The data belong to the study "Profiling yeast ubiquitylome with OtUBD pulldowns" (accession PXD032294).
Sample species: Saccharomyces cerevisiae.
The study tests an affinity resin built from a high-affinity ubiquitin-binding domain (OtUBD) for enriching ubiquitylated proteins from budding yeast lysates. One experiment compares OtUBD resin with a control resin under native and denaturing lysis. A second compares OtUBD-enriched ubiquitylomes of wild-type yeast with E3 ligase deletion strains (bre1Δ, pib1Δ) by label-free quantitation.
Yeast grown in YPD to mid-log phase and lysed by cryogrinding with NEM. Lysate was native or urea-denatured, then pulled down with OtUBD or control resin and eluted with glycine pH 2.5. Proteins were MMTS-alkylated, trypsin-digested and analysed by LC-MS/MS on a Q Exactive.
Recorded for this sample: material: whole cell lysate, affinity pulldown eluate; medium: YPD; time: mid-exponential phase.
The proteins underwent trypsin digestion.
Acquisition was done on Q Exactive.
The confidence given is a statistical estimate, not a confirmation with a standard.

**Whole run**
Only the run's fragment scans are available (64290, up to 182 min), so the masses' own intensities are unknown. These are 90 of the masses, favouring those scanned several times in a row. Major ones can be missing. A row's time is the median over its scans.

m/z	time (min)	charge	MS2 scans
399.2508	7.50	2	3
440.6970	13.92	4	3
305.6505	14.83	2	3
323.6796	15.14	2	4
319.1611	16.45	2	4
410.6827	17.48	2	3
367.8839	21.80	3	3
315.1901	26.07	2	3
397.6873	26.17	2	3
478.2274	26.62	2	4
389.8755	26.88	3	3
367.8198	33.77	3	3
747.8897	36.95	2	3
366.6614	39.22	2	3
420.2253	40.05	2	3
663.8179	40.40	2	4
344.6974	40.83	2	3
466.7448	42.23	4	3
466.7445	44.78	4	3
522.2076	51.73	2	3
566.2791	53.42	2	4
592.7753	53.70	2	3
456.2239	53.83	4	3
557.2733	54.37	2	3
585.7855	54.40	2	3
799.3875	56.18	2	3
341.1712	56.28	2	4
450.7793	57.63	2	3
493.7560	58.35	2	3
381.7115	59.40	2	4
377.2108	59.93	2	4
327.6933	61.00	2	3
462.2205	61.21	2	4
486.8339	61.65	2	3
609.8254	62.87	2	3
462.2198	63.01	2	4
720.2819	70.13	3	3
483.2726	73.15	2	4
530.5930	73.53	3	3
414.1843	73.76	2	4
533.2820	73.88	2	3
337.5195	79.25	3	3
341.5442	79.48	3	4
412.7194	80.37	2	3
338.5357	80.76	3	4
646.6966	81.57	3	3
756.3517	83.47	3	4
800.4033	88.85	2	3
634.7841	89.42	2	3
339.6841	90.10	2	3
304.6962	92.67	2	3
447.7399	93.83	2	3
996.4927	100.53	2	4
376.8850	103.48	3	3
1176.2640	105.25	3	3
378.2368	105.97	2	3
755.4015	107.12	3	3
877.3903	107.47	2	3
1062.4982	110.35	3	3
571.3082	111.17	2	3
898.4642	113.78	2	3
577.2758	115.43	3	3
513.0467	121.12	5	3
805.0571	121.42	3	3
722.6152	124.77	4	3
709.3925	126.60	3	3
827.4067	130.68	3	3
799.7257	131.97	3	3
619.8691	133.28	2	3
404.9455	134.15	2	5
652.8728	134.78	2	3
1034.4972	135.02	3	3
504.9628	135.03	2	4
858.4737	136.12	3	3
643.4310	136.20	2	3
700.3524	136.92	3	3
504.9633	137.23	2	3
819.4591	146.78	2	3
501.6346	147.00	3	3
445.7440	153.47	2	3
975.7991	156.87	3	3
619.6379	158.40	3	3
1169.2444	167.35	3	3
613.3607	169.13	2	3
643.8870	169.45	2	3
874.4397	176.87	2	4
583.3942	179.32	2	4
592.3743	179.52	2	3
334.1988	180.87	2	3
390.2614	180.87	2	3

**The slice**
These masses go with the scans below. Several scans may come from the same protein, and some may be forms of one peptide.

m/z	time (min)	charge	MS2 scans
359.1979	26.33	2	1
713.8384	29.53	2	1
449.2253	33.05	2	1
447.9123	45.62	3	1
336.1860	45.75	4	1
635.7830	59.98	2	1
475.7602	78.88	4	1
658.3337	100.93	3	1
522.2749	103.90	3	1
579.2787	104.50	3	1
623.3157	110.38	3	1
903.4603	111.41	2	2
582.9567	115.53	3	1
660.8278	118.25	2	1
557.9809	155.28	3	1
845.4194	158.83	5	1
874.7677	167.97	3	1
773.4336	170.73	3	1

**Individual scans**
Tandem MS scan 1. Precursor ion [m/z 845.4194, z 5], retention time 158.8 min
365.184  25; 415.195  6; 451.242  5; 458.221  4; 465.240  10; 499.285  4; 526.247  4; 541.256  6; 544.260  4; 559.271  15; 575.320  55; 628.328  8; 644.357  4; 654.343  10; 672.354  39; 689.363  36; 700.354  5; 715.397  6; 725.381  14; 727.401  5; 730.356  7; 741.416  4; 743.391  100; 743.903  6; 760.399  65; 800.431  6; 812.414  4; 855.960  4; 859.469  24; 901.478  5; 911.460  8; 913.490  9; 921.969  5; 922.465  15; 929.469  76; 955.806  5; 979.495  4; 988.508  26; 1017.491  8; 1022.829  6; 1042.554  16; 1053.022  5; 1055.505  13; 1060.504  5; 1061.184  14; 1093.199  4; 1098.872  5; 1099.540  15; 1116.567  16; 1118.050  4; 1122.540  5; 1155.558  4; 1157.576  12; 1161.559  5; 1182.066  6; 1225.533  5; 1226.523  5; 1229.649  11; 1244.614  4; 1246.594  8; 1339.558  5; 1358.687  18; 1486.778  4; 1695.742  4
Sequence: no confident match

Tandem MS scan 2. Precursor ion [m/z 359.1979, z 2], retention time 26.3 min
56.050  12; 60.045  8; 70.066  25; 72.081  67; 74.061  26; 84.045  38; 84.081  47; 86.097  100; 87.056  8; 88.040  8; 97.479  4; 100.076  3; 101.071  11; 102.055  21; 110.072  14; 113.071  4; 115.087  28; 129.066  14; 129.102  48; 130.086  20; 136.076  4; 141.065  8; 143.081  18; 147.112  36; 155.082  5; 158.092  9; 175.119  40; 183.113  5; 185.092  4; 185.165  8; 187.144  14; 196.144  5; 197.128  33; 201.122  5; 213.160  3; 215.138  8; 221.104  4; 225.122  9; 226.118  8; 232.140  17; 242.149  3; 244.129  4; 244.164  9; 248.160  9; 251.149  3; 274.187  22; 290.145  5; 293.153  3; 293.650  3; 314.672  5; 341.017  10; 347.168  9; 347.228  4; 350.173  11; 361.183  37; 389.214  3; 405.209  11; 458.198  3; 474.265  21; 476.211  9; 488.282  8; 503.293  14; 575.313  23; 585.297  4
Sequence: AATLADR
Match confidence: 0.99
From: Ribose-phosphate pyrophosphokinase 3 (PRS3, P38689)
Explained peaks: y1+ at 175.119 | y2+ at 290.145 | y3+ at 361.183 | y4+ at 474.265 | y5+ at 575.313 | b2+ at 143.081 | b3+ at 244.129 | y1-NH3+ at 158.092 | y6-H2O++ at 314.672 | b3-H2O+ at 226.118 | a2+ at 115.087 | immonium T at 74.061 | immonium L/I at 86.097 | immonium D at 88.040

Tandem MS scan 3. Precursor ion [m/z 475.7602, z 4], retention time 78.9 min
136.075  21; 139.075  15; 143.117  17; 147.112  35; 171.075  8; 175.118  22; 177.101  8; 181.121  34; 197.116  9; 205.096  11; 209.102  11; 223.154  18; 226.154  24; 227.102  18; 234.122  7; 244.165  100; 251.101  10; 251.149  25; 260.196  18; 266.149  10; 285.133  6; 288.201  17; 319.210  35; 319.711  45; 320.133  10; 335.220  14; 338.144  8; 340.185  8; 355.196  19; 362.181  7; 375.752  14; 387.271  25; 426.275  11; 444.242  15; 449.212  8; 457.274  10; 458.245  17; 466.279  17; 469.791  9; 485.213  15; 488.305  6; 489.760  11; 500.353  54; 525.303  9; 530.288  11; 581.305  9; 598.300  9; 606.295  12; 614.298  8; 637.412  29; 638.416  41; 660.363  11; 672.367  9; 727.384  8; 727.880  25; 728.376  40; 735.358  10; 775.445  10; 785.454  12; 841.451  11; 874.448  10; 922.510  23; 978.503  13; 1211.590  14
Sequence: FGIKPEIHHIFHAEPK
Match confidence: 0.99
From: Dolichyl-diphosphooligosaccharide--protein glycosyltransferase subunit SWP1 (SWP1, Q02795)
Explained peaks: y1+ at 147.112 | y2+ at 244.165 | y4+ at 444.242 | y5+ at 581.305 | y6+ at 728.376 | y7+ at 841.451 | y8+ at 978.503 | y8++ at 489.760 | y12++ at 727.880 | b2+ at 205.096 | b6+ at 672.367 | b7+ at 785.454 | b8+ at 922.510 | b9++ at 530.288 | b11++ at 660.363 | y2-H2O+ at 226.154 | y3-H2O+ at 355.196 | a2+ at 177.101 | internal HAE-H2O at 320.133 | internal HAE at 338.144 | internal PEI at 340.185 | internal FHAE at 485.213 | internal PEIHH at 614.298 | internal PEIHHI at 727.384

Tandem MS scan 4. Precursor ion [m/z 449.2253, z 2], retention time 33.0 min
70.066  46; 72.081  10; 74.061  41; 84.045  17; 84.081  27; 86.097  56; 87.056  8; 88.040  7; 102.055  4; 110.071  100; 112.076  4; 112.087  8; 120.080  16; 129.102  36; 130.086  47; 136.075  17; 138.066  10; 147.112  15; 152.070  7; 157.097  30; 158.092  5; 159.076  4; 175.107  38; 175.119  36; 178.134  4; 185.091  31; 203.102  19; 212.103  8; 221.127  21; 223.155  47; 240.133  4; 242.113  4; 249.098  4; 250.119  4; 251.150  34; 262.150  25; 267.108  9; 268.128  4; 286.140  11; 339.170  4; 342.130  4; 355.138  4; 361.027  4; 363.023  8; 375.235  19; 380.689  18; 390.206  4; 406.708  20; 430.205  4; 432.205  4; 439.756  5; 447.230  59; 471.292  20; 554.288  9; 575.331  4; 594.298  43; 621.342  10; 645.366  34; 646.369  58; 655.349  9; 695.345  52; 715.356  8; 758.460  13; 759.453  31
Sequence: TTTFGTNR
Match confidence: 0.99
From: Uncharacterized membrane protein YGL140C (YGL140C, P53120)
Explained peaks: y1+ at 175.119 | y3+ at 390.206 | y4+ at 447.230 | y5+ at 594.298 | y6+ at 695.345 | b2+ at 203.102 | y1-NH3+ at 158.092 | y4-NH3+ at 430.205 | y6-H2O++ at 339.170 | b2-H2O+ at 185.091 | b3-H2O+ at 286.140 | a1+ at 74.061 | a2+ at 175.107 | immonium N at 87.056 | immonium R-NH3 at 112.087 | immonium F at 120.080

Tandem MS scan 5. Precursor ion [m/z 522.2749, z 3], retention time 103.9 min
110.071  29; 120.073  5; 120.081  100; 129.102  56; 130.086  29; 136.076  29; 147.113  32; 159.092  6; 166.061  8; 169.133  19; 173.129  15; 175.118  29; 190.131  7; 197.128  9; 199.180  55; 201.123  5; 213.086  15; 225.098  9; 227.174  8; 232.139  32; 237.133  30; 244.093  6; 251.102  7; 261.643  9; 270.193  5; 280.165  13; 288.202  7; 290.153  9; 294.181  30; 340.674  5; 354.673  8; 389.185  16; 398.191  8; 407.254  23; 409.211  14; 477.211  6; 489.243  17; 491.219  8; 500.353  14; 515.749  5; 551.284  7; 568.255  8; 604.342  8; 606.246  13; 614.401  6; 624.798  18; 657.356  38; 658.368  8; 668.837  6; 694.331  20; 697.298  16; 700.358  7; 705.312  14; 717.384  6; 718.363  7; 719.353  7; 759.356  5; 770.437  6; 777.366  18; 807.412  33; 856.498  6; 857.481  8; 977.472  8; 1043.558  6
Sequence: RLHN[Deamidated]GESISYLFK
Match confidence: 0.98
From: Ribose-phosphate pyrophosphokinase 3 (PRS3, P38689)
Explained peaks: y1+ at 147.113 | y2+ at 294.181 | y5+ at 657.356 | y6+ at 770.437 | y7+ at 857.481 | y9+ at 1043.558 | b2+ at 270.193 | b3+ at 407.254 | b4++ at 261.643 | b5++ at 290.153 | b6++ at 354.673 | b7++ at 398.191 | y1-H2O+ at 129.102 | y1-NH3+ at 130.086 | b7-H2O+ at 777.366 | b7-H2O++ at 389.185 | b9-H2O+ at 977.472 | b9-H2O++ at 489.243 | internal SI-CO at 173.129 | internal SI at 201.123 | internal SY at 251.102 | immonium H at 110.071 | immonium F at 120.081 | immonium Y at 136.076

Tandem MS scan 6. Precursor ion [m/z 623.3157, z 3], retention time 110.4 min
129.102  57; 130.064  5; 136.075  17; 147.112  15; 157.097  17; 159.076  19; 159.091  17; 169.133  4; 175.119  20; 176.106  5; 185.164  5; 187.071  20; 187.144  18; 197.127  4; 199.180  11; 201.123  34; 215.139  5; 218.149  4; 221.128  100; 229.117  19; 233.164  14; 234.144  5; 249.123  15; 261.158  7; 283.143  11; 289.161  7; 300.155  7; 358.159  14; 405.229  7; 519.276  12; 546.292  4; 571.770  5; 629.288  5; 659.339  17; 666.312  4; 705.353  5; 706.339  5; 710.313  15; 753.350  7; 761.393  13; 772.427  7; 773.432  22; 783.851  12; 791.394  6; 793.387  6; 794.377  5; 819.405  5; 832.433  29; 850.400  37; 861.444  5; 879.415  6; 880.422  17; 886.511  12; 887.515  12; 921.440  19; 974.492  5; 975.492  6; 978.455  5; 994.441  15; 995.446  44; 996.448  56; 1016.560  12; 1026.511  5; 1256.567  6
Sequence: KEWFDIKAPSTFENR
Match confidence: 0.90
From: Small ribosomal subunit protein eS1B (RPS1B, P23248) (or a close relative)
Explained peaks: y1+ at 175.119 | y2+ at 289.161 | y4++ at 283.143 | y5+ at 666.312 | y6+ at 753.350 | y7+ at 850.400 | y8+ at 921.440 | b6+ at 819.405 | immonium W at 159.091

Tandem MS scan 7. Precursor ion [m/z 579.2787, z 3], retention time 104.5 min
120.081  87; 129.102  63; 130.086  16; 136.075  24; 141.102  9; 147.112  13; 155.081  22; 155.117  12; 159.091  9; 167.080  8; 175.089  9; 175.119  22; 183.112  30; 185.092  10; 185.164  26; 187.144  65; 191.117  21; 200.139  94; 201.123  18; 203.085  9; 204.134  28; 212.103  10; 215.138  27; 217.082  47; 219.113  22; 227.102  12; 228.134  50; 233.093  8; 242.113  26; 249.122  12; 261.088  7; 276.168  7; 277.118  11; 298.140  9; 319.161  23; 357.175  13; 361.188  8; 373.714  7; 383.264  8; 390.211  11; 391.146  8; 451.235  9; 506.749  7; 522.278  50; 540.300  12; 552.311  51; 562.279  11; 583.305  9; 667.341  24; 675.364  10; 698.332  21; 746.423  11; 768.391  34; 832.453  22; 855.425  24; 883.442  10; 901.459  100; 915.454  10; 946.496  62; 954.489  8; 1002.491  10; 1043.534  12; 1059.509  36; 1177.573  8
Sequence: NLEMAFEPEIKDN[Deamidated]GK
Match confidence: 0.99
From: Dolichyl-diphosphooligosaccharide--protein glycosyltransferase subunit SWP1 (SWP1, Q02795)
Explained peaks: y1+ at 147.112 | y2+ at 204.134 | y3+ at 319.161 | y5+ at 562.279 | y6+ at 675.364 | y8+ at 901.459 | y8++ at 451.235 | y10+ at 1177.573 | b2+ at 228.134 | b3+ at 357.175 | y1-H2O+ at 129.102 | y1-NH3+ at 130.086 | y8-H2O+ at 883.442 | y9-H2O++ at 506.749 | a2+ at 200.139 | internal PEIKD at 583.305 | internal PEIKDN[Deamidated] at 698.332 | immonium F at 120.081

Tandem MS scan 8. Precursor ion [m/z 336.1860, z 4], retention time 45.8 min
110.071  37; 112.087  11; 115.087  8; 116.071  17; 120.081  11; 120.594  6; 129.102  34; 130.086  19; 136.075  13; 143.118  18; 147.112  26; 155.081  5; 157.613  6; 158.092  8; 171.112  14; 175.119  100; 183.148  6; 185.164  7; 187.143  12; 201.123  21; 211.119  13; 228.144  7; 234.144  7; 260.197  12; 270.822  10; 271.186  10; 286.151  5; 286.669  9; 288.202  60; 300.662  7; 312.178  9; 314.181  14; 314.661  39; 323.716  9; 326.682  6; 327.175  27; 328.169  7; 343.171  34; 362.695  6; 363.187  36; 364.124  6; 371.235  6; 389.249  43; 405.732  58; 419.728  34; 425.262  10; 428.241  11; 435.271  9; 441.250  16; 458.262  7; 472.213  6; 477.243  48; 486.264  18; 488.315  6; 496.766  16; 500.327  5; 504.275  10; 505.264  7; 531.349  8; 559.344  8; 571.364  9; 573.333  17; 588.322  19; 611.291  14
Sequence: ARDERPLDTIR
Match confidence: 0.99
From: Uncharacterized protein YMR295C (YMR295C, Q03559)
Explained peaks: y1+ at 175.119 | y2+ at 288.202 | y3+ at 389.249 | y4+ at 504.275 | b2+ at 228.144 | b3+ at 343.171 | b4+ at 472.213 | b5++ at 314.661 | b6++ at 363.187 | b7++ at 419.728 | b8++ at 477.243 | y1-NH3+ at 158.092 | y3-H2O+ at 371.235 | y4-H2O+ at 486.264 | b2-NH3+ at 211.119 | b5-NH3+ at 611.291 | internal ER at 286.151 | immonium R-NH3 at 112.087

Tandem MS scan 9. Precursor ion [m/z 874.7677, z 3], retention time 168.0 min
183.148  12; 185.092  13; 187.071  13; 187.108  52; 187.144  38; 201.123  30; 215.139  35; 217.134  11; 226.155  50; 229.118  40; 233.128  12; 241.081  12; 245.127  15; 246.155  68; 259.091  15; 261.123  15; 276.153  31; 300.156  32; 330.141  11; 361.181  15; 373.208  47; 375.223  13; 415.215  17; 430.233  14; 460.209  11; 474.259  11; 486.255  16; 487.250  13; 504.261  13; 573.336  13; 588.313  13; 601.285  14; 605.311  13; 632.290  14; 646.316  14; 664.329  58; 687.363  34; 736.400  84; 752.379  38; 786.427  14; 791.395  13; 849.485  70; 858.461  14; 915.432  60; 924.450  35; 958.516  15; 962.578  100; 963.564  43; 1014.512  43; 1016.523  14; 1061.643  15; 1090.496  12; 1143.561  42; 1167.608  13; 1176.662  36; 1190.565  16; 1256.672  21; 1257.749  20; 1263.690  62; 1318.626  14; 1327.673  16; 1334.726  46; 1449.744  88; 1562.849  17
Sequence: SFKDSVPYIEEALEVYFTEVEK
Match confidence: 0.99
From: Protein COS6 (COS6, P53344)
Explained peaks: y2+ at 276.153 | y3+ at 375.223 | y4+ at 504.261 | y5+ at 605.311 | y6+ at 752.379 | y7+ at 915.432 | y8+ at 1014.512 | y9+ at 1143.561 | y11+ at 1327.673 | b6+ at 664.329 | b8+ at 924.450 | y4-H2O+ at 486.255 | b6-H2O+ at 646.316 | internal PYIEE at 632.290

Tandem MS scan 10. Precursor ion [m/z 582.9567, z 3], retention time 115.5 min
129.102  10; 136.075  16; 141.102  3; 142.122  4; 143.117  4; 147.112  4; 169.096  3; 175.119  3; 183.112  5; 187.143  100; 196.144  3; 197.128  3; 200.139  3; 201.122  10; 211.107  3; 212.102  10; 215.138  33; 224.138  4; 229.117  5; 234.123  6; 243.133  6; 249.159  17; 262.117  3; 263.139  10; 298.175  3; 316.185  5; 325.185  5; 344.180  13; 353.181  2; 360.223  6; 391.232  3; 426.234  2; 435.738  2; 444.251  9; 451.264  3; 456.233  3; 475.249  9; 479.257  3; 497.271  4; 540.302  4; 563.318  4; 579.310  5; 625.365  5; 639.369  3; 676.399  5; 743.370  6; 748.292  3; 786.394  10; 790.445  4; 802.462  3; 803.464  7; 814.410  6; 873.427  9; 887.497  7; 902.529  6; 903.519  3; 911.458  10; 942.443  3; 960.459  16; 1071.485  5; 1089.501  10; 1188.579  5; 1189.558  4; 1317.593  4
Sequence: MKNDYLAPAYEYLR
Match confidence: 0.90
From: Glucan 1,3-beta-glucosidase I/II (EXG1, P23776)
Explained peaks: y1+ at 175.119 | y3+ at 451.264 | y5+ at 743.370 | y6+ at 814.410 | y7+ at 911.458 | y7++ at 456.233 | immonium Y at 136.075

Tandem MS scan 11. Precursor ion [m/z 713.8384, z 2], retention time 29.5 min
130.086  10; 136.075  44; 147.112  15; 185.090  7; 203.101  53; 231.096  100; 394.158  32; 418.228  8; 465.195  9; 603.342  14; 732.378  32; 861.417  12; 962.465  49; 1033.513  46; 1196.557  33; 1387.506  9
Sequence: TEYATEEGKEAAK
Match confidence: 0.99
From: Protein RFS1 (RFS1, P38234)
Explained peaks: y1+ at 147.112 | y4+ at 418.228 | y6+ at 603.342 | y7+ at 732.378 | y8+ at 861.417 | y9+ at 962.465 | y10+ at 1033.513 | y11+ at 1196.557 | b2+ at 231.096 | b3+ at 394.158 | b4+ at 465.195 | y1-NH3+ at 130.086 | a2+ at 203.101 | immonium Y at 136.075

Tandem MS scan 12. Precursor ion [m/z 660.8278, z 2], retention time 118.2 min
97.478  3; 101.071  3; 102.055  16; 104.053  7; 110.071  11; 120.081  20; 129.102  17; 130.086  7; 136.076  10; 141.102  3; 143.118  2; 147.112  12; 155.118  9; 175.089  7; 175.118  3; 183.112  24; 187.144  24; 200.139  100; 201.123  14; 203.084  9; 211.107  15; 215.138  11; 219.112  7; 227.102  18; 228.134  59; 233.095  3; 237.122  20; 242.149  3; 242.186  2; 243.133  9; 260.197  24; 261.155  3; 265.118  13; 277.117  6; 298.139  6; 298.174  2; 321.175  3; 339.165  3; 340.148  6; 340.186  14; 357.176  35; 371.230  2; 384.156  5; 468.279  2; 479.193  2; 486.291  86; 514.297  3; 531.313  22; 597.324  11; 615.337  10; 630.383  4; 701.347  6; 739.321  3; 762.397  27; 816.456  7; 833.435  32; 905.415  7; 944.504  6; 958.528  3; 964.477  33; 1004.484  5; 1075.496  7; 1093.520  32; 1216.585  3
Relative to scan 7, this peptide measures about 415.17 Da lighter. Recurring here: that scan's b2+, b3+ and y1+. Shifted by that mass: scan 7's y6+ to 260.197 (y2+ here), y8+ to 486.291 (y4+ here), y10+ to 762.397 (y6+ here).
Sequence: NLEMAFEPEIK
Match confidence: 0.99
From: Dolichyl-diphosphooligosaccharide--protein glycosyltransferase subunit SWP1 (SWP1, Q02795)
Explained peaks: y1+ at 147.112 | y2+ at 260.197 | y4+ at 486.291 | y5+ at 615.337 | y6+ at 762.397 | y7+ at 833.435 | y8+ at 964.477 | y9+ at 1093.520 | b2+ at 228.134 | b3+ at 357.176 | y1-H2O+ at 129.102 | y1-NH3+ at 130.086 | y2-H2O+ at 242.186 | y3-H2O+ at 371.230 | y4-H2O+ at 468.279 | y5-H2O+ at 597.324 | b2-NH3+ at 211.107 | b3-H2O+ at 339.165 | b3-NH3+ at 340.148 | a2+ at 200.139 | internal MA-CO at 175.089 | internal MA at 203.084 | internal LE-CO at 215.138 | internal AF at 219.112 | internal EP at 227.102 | internal LE at 243.133 | internal FE at 277.117 | internal PEI at 340.186 | internal EMAF at 479.193 | immonium E at 102.055 | immonium M at 104.053 | immonium F at 120.081

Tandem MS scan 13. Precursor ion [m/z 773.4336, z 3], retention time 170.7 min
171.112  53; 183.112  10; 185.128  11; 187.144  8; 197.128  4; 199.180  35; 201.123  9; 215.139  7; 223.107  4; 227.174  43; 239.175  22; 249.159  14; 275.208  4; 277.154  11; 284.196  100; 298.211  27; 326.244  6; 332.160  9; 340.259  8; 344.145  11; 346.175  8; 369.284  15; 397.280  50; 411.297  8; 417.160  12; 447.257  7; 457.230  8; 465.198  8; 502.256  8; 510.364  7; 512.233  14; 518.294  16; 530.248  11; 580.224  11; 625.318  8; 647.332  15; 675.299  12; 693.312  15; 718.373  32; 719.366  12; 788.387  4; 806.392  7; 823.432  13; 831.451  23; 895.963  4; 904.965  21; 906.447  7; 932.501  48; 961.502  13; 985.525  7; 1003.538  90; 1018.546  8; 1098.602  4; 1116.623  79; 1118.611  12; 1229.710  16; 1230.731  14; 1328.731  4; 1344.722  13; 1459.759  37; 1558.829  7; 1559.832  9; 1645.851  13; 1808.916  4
Sequence: VAILIYSVDDIIATLAENEKK
Match confidence: 0.99
From: Protein RFS1 (RFS1, P38234)
Explained peaks: y2+ at 275.208 | y4+ at 518.294 | y5+ at 647.332 | y6+ at 718.373 | y7+ at 831.451 | y8+ at 932.501 | y9+ at 1003.538 | y10+ at 1116.623 | y11+ at 1229.710 | y12+ at 1344.722 | y13+ at 1459.759 | y14+ at 1558.829 | y15+ at 1645.851 | y15++ at 823.432 | y16+ at 1808.916 | y16++ at 904.965 | y17++ at 961.502 | b2+ at 171.112 | b3+ at 284.196 | b4+ at 397.280 | b5+ at 510.364 | y9-H2O+ at 985.525 | y10-H2O+ at 1098.602 | y16-H2O++ at 895.963 | a4+ at 369.284 | internal AI at 185.128 | internal TL-CO at 187.144 | internal TL-H2O at 197.128 | internal IL-CO at 199.180 | internal TL at 215.139 | internal IL at 227.174 | internal IY-CO at 249.159 | internal IY at 277.154 | internal AIL at 298.211 | internal ILI at 340.259 | internal DDI at 344.145 | internal AILI at 411.297 | internal SVDD at 417.160 | internal DDII at 457.230 | internal YSVD at 465.198 | y14+ 13C at 1559.832

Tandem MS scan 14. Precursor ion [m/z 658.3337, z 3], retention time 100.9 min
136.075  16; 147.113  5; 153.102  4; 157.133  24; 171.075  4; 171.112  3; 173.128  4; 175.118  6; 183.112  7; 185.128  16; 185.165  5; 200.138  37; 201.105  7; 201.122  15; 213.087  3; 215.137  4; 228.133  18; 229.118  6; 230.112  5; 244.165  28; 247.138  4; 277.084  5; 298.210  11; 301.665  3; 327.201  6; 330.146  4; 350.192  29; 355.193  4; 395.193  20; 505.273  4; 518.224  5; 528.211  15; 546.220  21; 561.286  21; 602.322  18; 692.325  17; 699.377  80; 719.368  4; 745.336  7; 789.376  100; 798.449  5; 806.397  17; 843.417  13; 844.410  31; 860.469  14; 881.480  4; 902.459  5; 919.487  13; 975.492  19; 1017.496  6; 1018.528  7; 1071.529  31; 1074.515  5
Sequence: NIVKDDASLDLPMTSEPK
Match confidence: 0.99
From: Uncharacterized membrane protein YGL140C (YGL140C, P53120)
Explained peaks: y1+ at 147.113 | y2+ at 244.165 | y5+ at 561.286 | y6+ at 692.325 | y7+ at 789.376 | y7++ at 395.193 | y8+ at 902.459 | y9+ at 1017.496 | b2+ at 228.133 | b3+ at 327.201 | b8+ at 843.417 | b10+ at 1071.529 | y3-H2O+ at 355.193 | a2+ at 200.138 | internal SL-CO at 173.128 | internal SL-H2O at 183.112 | internal SL at 201.122 | internal LD at 229.118 | internal PMT at 330.146 | internal PMTSE at 546.220

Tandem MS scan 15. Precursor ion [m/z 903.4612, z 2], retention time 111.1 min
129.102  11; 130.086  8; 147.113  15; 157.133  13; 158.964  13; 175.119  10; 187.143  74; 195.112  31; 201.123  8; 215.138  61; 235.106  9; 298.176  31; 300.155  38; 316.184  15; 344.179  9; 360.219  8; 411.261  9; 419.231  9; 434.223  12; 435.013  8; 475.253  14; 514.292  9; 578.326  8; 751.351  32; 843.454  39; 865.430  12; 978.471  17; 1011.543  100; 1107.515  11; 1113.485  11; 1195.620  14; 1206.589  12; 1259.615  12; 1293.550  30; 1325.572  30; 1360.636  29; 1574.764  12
Sequence: unidentified

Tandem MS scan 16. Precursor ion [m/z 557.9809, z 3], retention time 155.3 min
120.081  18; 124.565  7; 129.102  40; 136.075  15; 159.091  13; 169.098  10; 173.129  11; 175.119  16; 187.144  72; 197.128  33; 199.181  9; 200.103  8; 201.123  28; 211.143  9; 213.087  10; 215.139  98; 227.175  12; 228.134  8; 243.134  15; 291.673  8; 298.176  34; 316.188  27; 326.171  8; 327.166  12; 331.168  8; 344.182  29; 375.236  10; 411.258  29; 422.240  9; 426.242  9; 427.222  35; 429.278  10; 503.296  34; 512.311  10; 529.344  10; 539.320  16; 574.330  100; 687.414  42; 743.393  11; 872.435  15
Sequence: EISKEVDALIAQLSR
Match confidence: 0.99
From: Serine/threonine-protein kinase YPK1 (YPK1, P12688)
Explained peaks: y1+ at 175.119 | y3+ at 375.236 | y4+ at 503.296 | y5+ at 574.330 | y6+ at 687.414 | b2+ at 243.134 | b8+ at 872.435 | a2+ at 215.139

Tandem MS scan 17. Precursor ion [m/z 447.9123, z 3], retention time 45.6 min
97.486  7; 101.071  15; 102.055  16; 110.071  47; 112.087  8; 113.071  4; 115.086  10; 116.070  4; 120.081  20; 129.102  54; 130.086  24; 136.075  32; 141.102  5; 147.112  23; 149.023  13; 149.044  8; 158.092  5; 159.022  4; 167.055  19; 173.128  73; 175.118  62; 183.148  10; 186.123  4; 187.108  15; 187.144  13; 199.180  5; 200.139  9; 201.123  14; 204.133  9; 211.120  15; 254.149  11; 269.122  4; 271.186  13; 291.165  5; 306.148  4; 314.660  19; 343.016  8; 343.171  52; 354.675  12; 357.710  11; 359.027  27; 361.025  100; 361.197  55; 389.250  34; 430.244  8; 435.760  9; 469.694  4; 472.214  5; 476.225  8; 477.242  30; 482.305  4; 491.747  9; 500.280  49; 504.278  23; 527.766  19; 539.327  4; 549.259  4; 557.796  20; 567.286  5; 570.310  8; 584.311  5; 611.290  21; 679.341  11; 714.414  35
Same neutral mass as scan 8, at another charge and at about the same time. Shared peaks include scan 8's b3+, b4+, b5++, b8++, y1+, y3+ and y4+.
Sequence: ARDERPLDTIR
Match confidence: 0.99
From: Uncharacterized protein YMR295C (YMR295C, Q03559)
Explained peaks: y1+ at 175.118 | y3+ at 389.250 | y4+ at 504.278 | y6+ at 714.414 | y6++ at 357.710 | y7++ at 435.760 | y8++ at 500.280 | y9++ at 557.796 | b3+ at 343.171 | b4+ at 472.214 | b5++ at 314.660 | b8++ at 477.242 | b9++ at 527.766 | b10++ at 584.311 | y1-NH3+ at 158.092 | y3-H2O++ at 186.123 | b2-NH3+ at 211.120 | b5-NH3+ at 611.290 | b5-NH3++ at 306.148 | b6-NH3++ at 354.675 | immonium E at 102.055 | immonium R-NH3 at 112.087

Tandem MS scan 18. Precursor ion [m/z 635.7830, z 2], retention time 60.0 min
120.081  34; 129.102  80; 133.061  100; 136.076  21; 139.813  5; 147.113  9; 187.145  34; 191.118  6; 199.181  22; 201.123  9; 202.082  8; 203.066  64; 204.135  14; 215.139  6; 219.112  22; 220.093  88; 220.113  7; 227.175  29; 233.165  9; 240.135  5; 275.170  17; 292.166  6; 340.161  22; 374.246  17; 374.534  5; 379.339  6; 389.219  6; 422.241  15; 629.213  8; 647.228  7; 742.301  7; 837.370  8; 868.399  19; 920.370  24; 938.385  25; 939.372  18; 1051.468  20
Sequence: KYPNQC[Methylthio]GTISN
Match confidence: 0.99
From: Glucan 1,3-beta-glucosidase I/II (EXG1, P23776)
Explained peaks: y1+ at 133.061 | y2+ at 220.093 | b2+ at 292.166 | b3+ at 389.219 | b8+ at 938.385 | b9+ at 1051.468 | y2-H2O+ at 202.082 | y2-NH3+ at 203.066 | b8-H2O+ at 920.370 | internal TI-CO at 187.145 | internal IS at 201.123 | internal TI at 215.139 | internal PNQ at 340.161 | internal PNQC[Methylthio]GT at 647.228 | immonium Y at 136.076

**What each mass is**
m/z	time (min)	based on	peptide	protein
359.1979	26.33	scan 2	AATLADR	PRS3
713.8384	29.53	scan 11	TEYATEEGKEAAK	RFS1
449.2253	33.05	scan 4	TTTFGTNR	YGL140C
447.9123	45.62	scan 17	ARDERPLDTIR	YMR295C
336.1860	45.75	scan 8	ARDERPLDTIR	YMR295C
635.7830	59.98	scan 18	KYPNQC[Methylthio]GTISN	EXG1
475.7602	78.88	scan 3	FGIKPEIHHIFHAEPK	SWP1
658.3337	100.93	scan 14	NIVKDDASLDLPMTSEPK	YGL140C
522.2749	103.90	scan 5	RLHN[Deamidated]GESISYLFK	PRS3
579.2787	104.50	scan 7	NLEMAFEPEIKDN[Deamidated]GK	SWP1
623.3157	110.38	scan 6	KEWFDIKAPSTFENR	RPS1B (or a close relative)
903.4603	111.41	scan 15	no label	-
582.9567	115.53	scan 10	MKNDYLAPAYEYLR	EXG1
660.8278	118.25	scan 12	NLEMAFEPEIK	SWP1
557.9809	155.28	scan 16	EISKEVDALIAQLSR	YPK1
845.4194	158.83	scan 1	no label	-
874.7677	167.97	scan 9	SFKDSVPYIEEALEVYFTEVEK	COS6
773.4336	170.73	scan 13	VAILIYSVDDIIATLAENEKK	RFS1

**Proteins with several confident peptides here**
- Scans 2 and 5: 2 peptides of Ribose-phosphate pyrophosphokinase 3 (PRS3, P38689). These scans cover residues 180-186 and 304-316 of its 320 residues.
- Scans 3, 7 and 12: 3 peptides of Dolichyl-diphosphooligosaccharide--protein glycosyltransferase subunit SWP1 (SWP1, Q02795). These scans cover residues 91-105 and 174-189 of its 286 residues.
- Scans 4 and 14: 2 peptides of Uncharacterized membrane protein YGL140C (YGL140C, P53120). These scans cover residues 559-576 and 595-602 of its 1219 residues.
- Scans 10 and 18: 2 peptides of Glucan 1,3-beta-glucosidase I/II (EXG1, P23776). These scans cover residues 243-256 and 438-448 of its 448 residues.
- Scans 11 and 13: 2 peptides of Protein RFS1 (RFS1, P38234). These scans cover residues 4-24 and 45-57 of its 210 residues.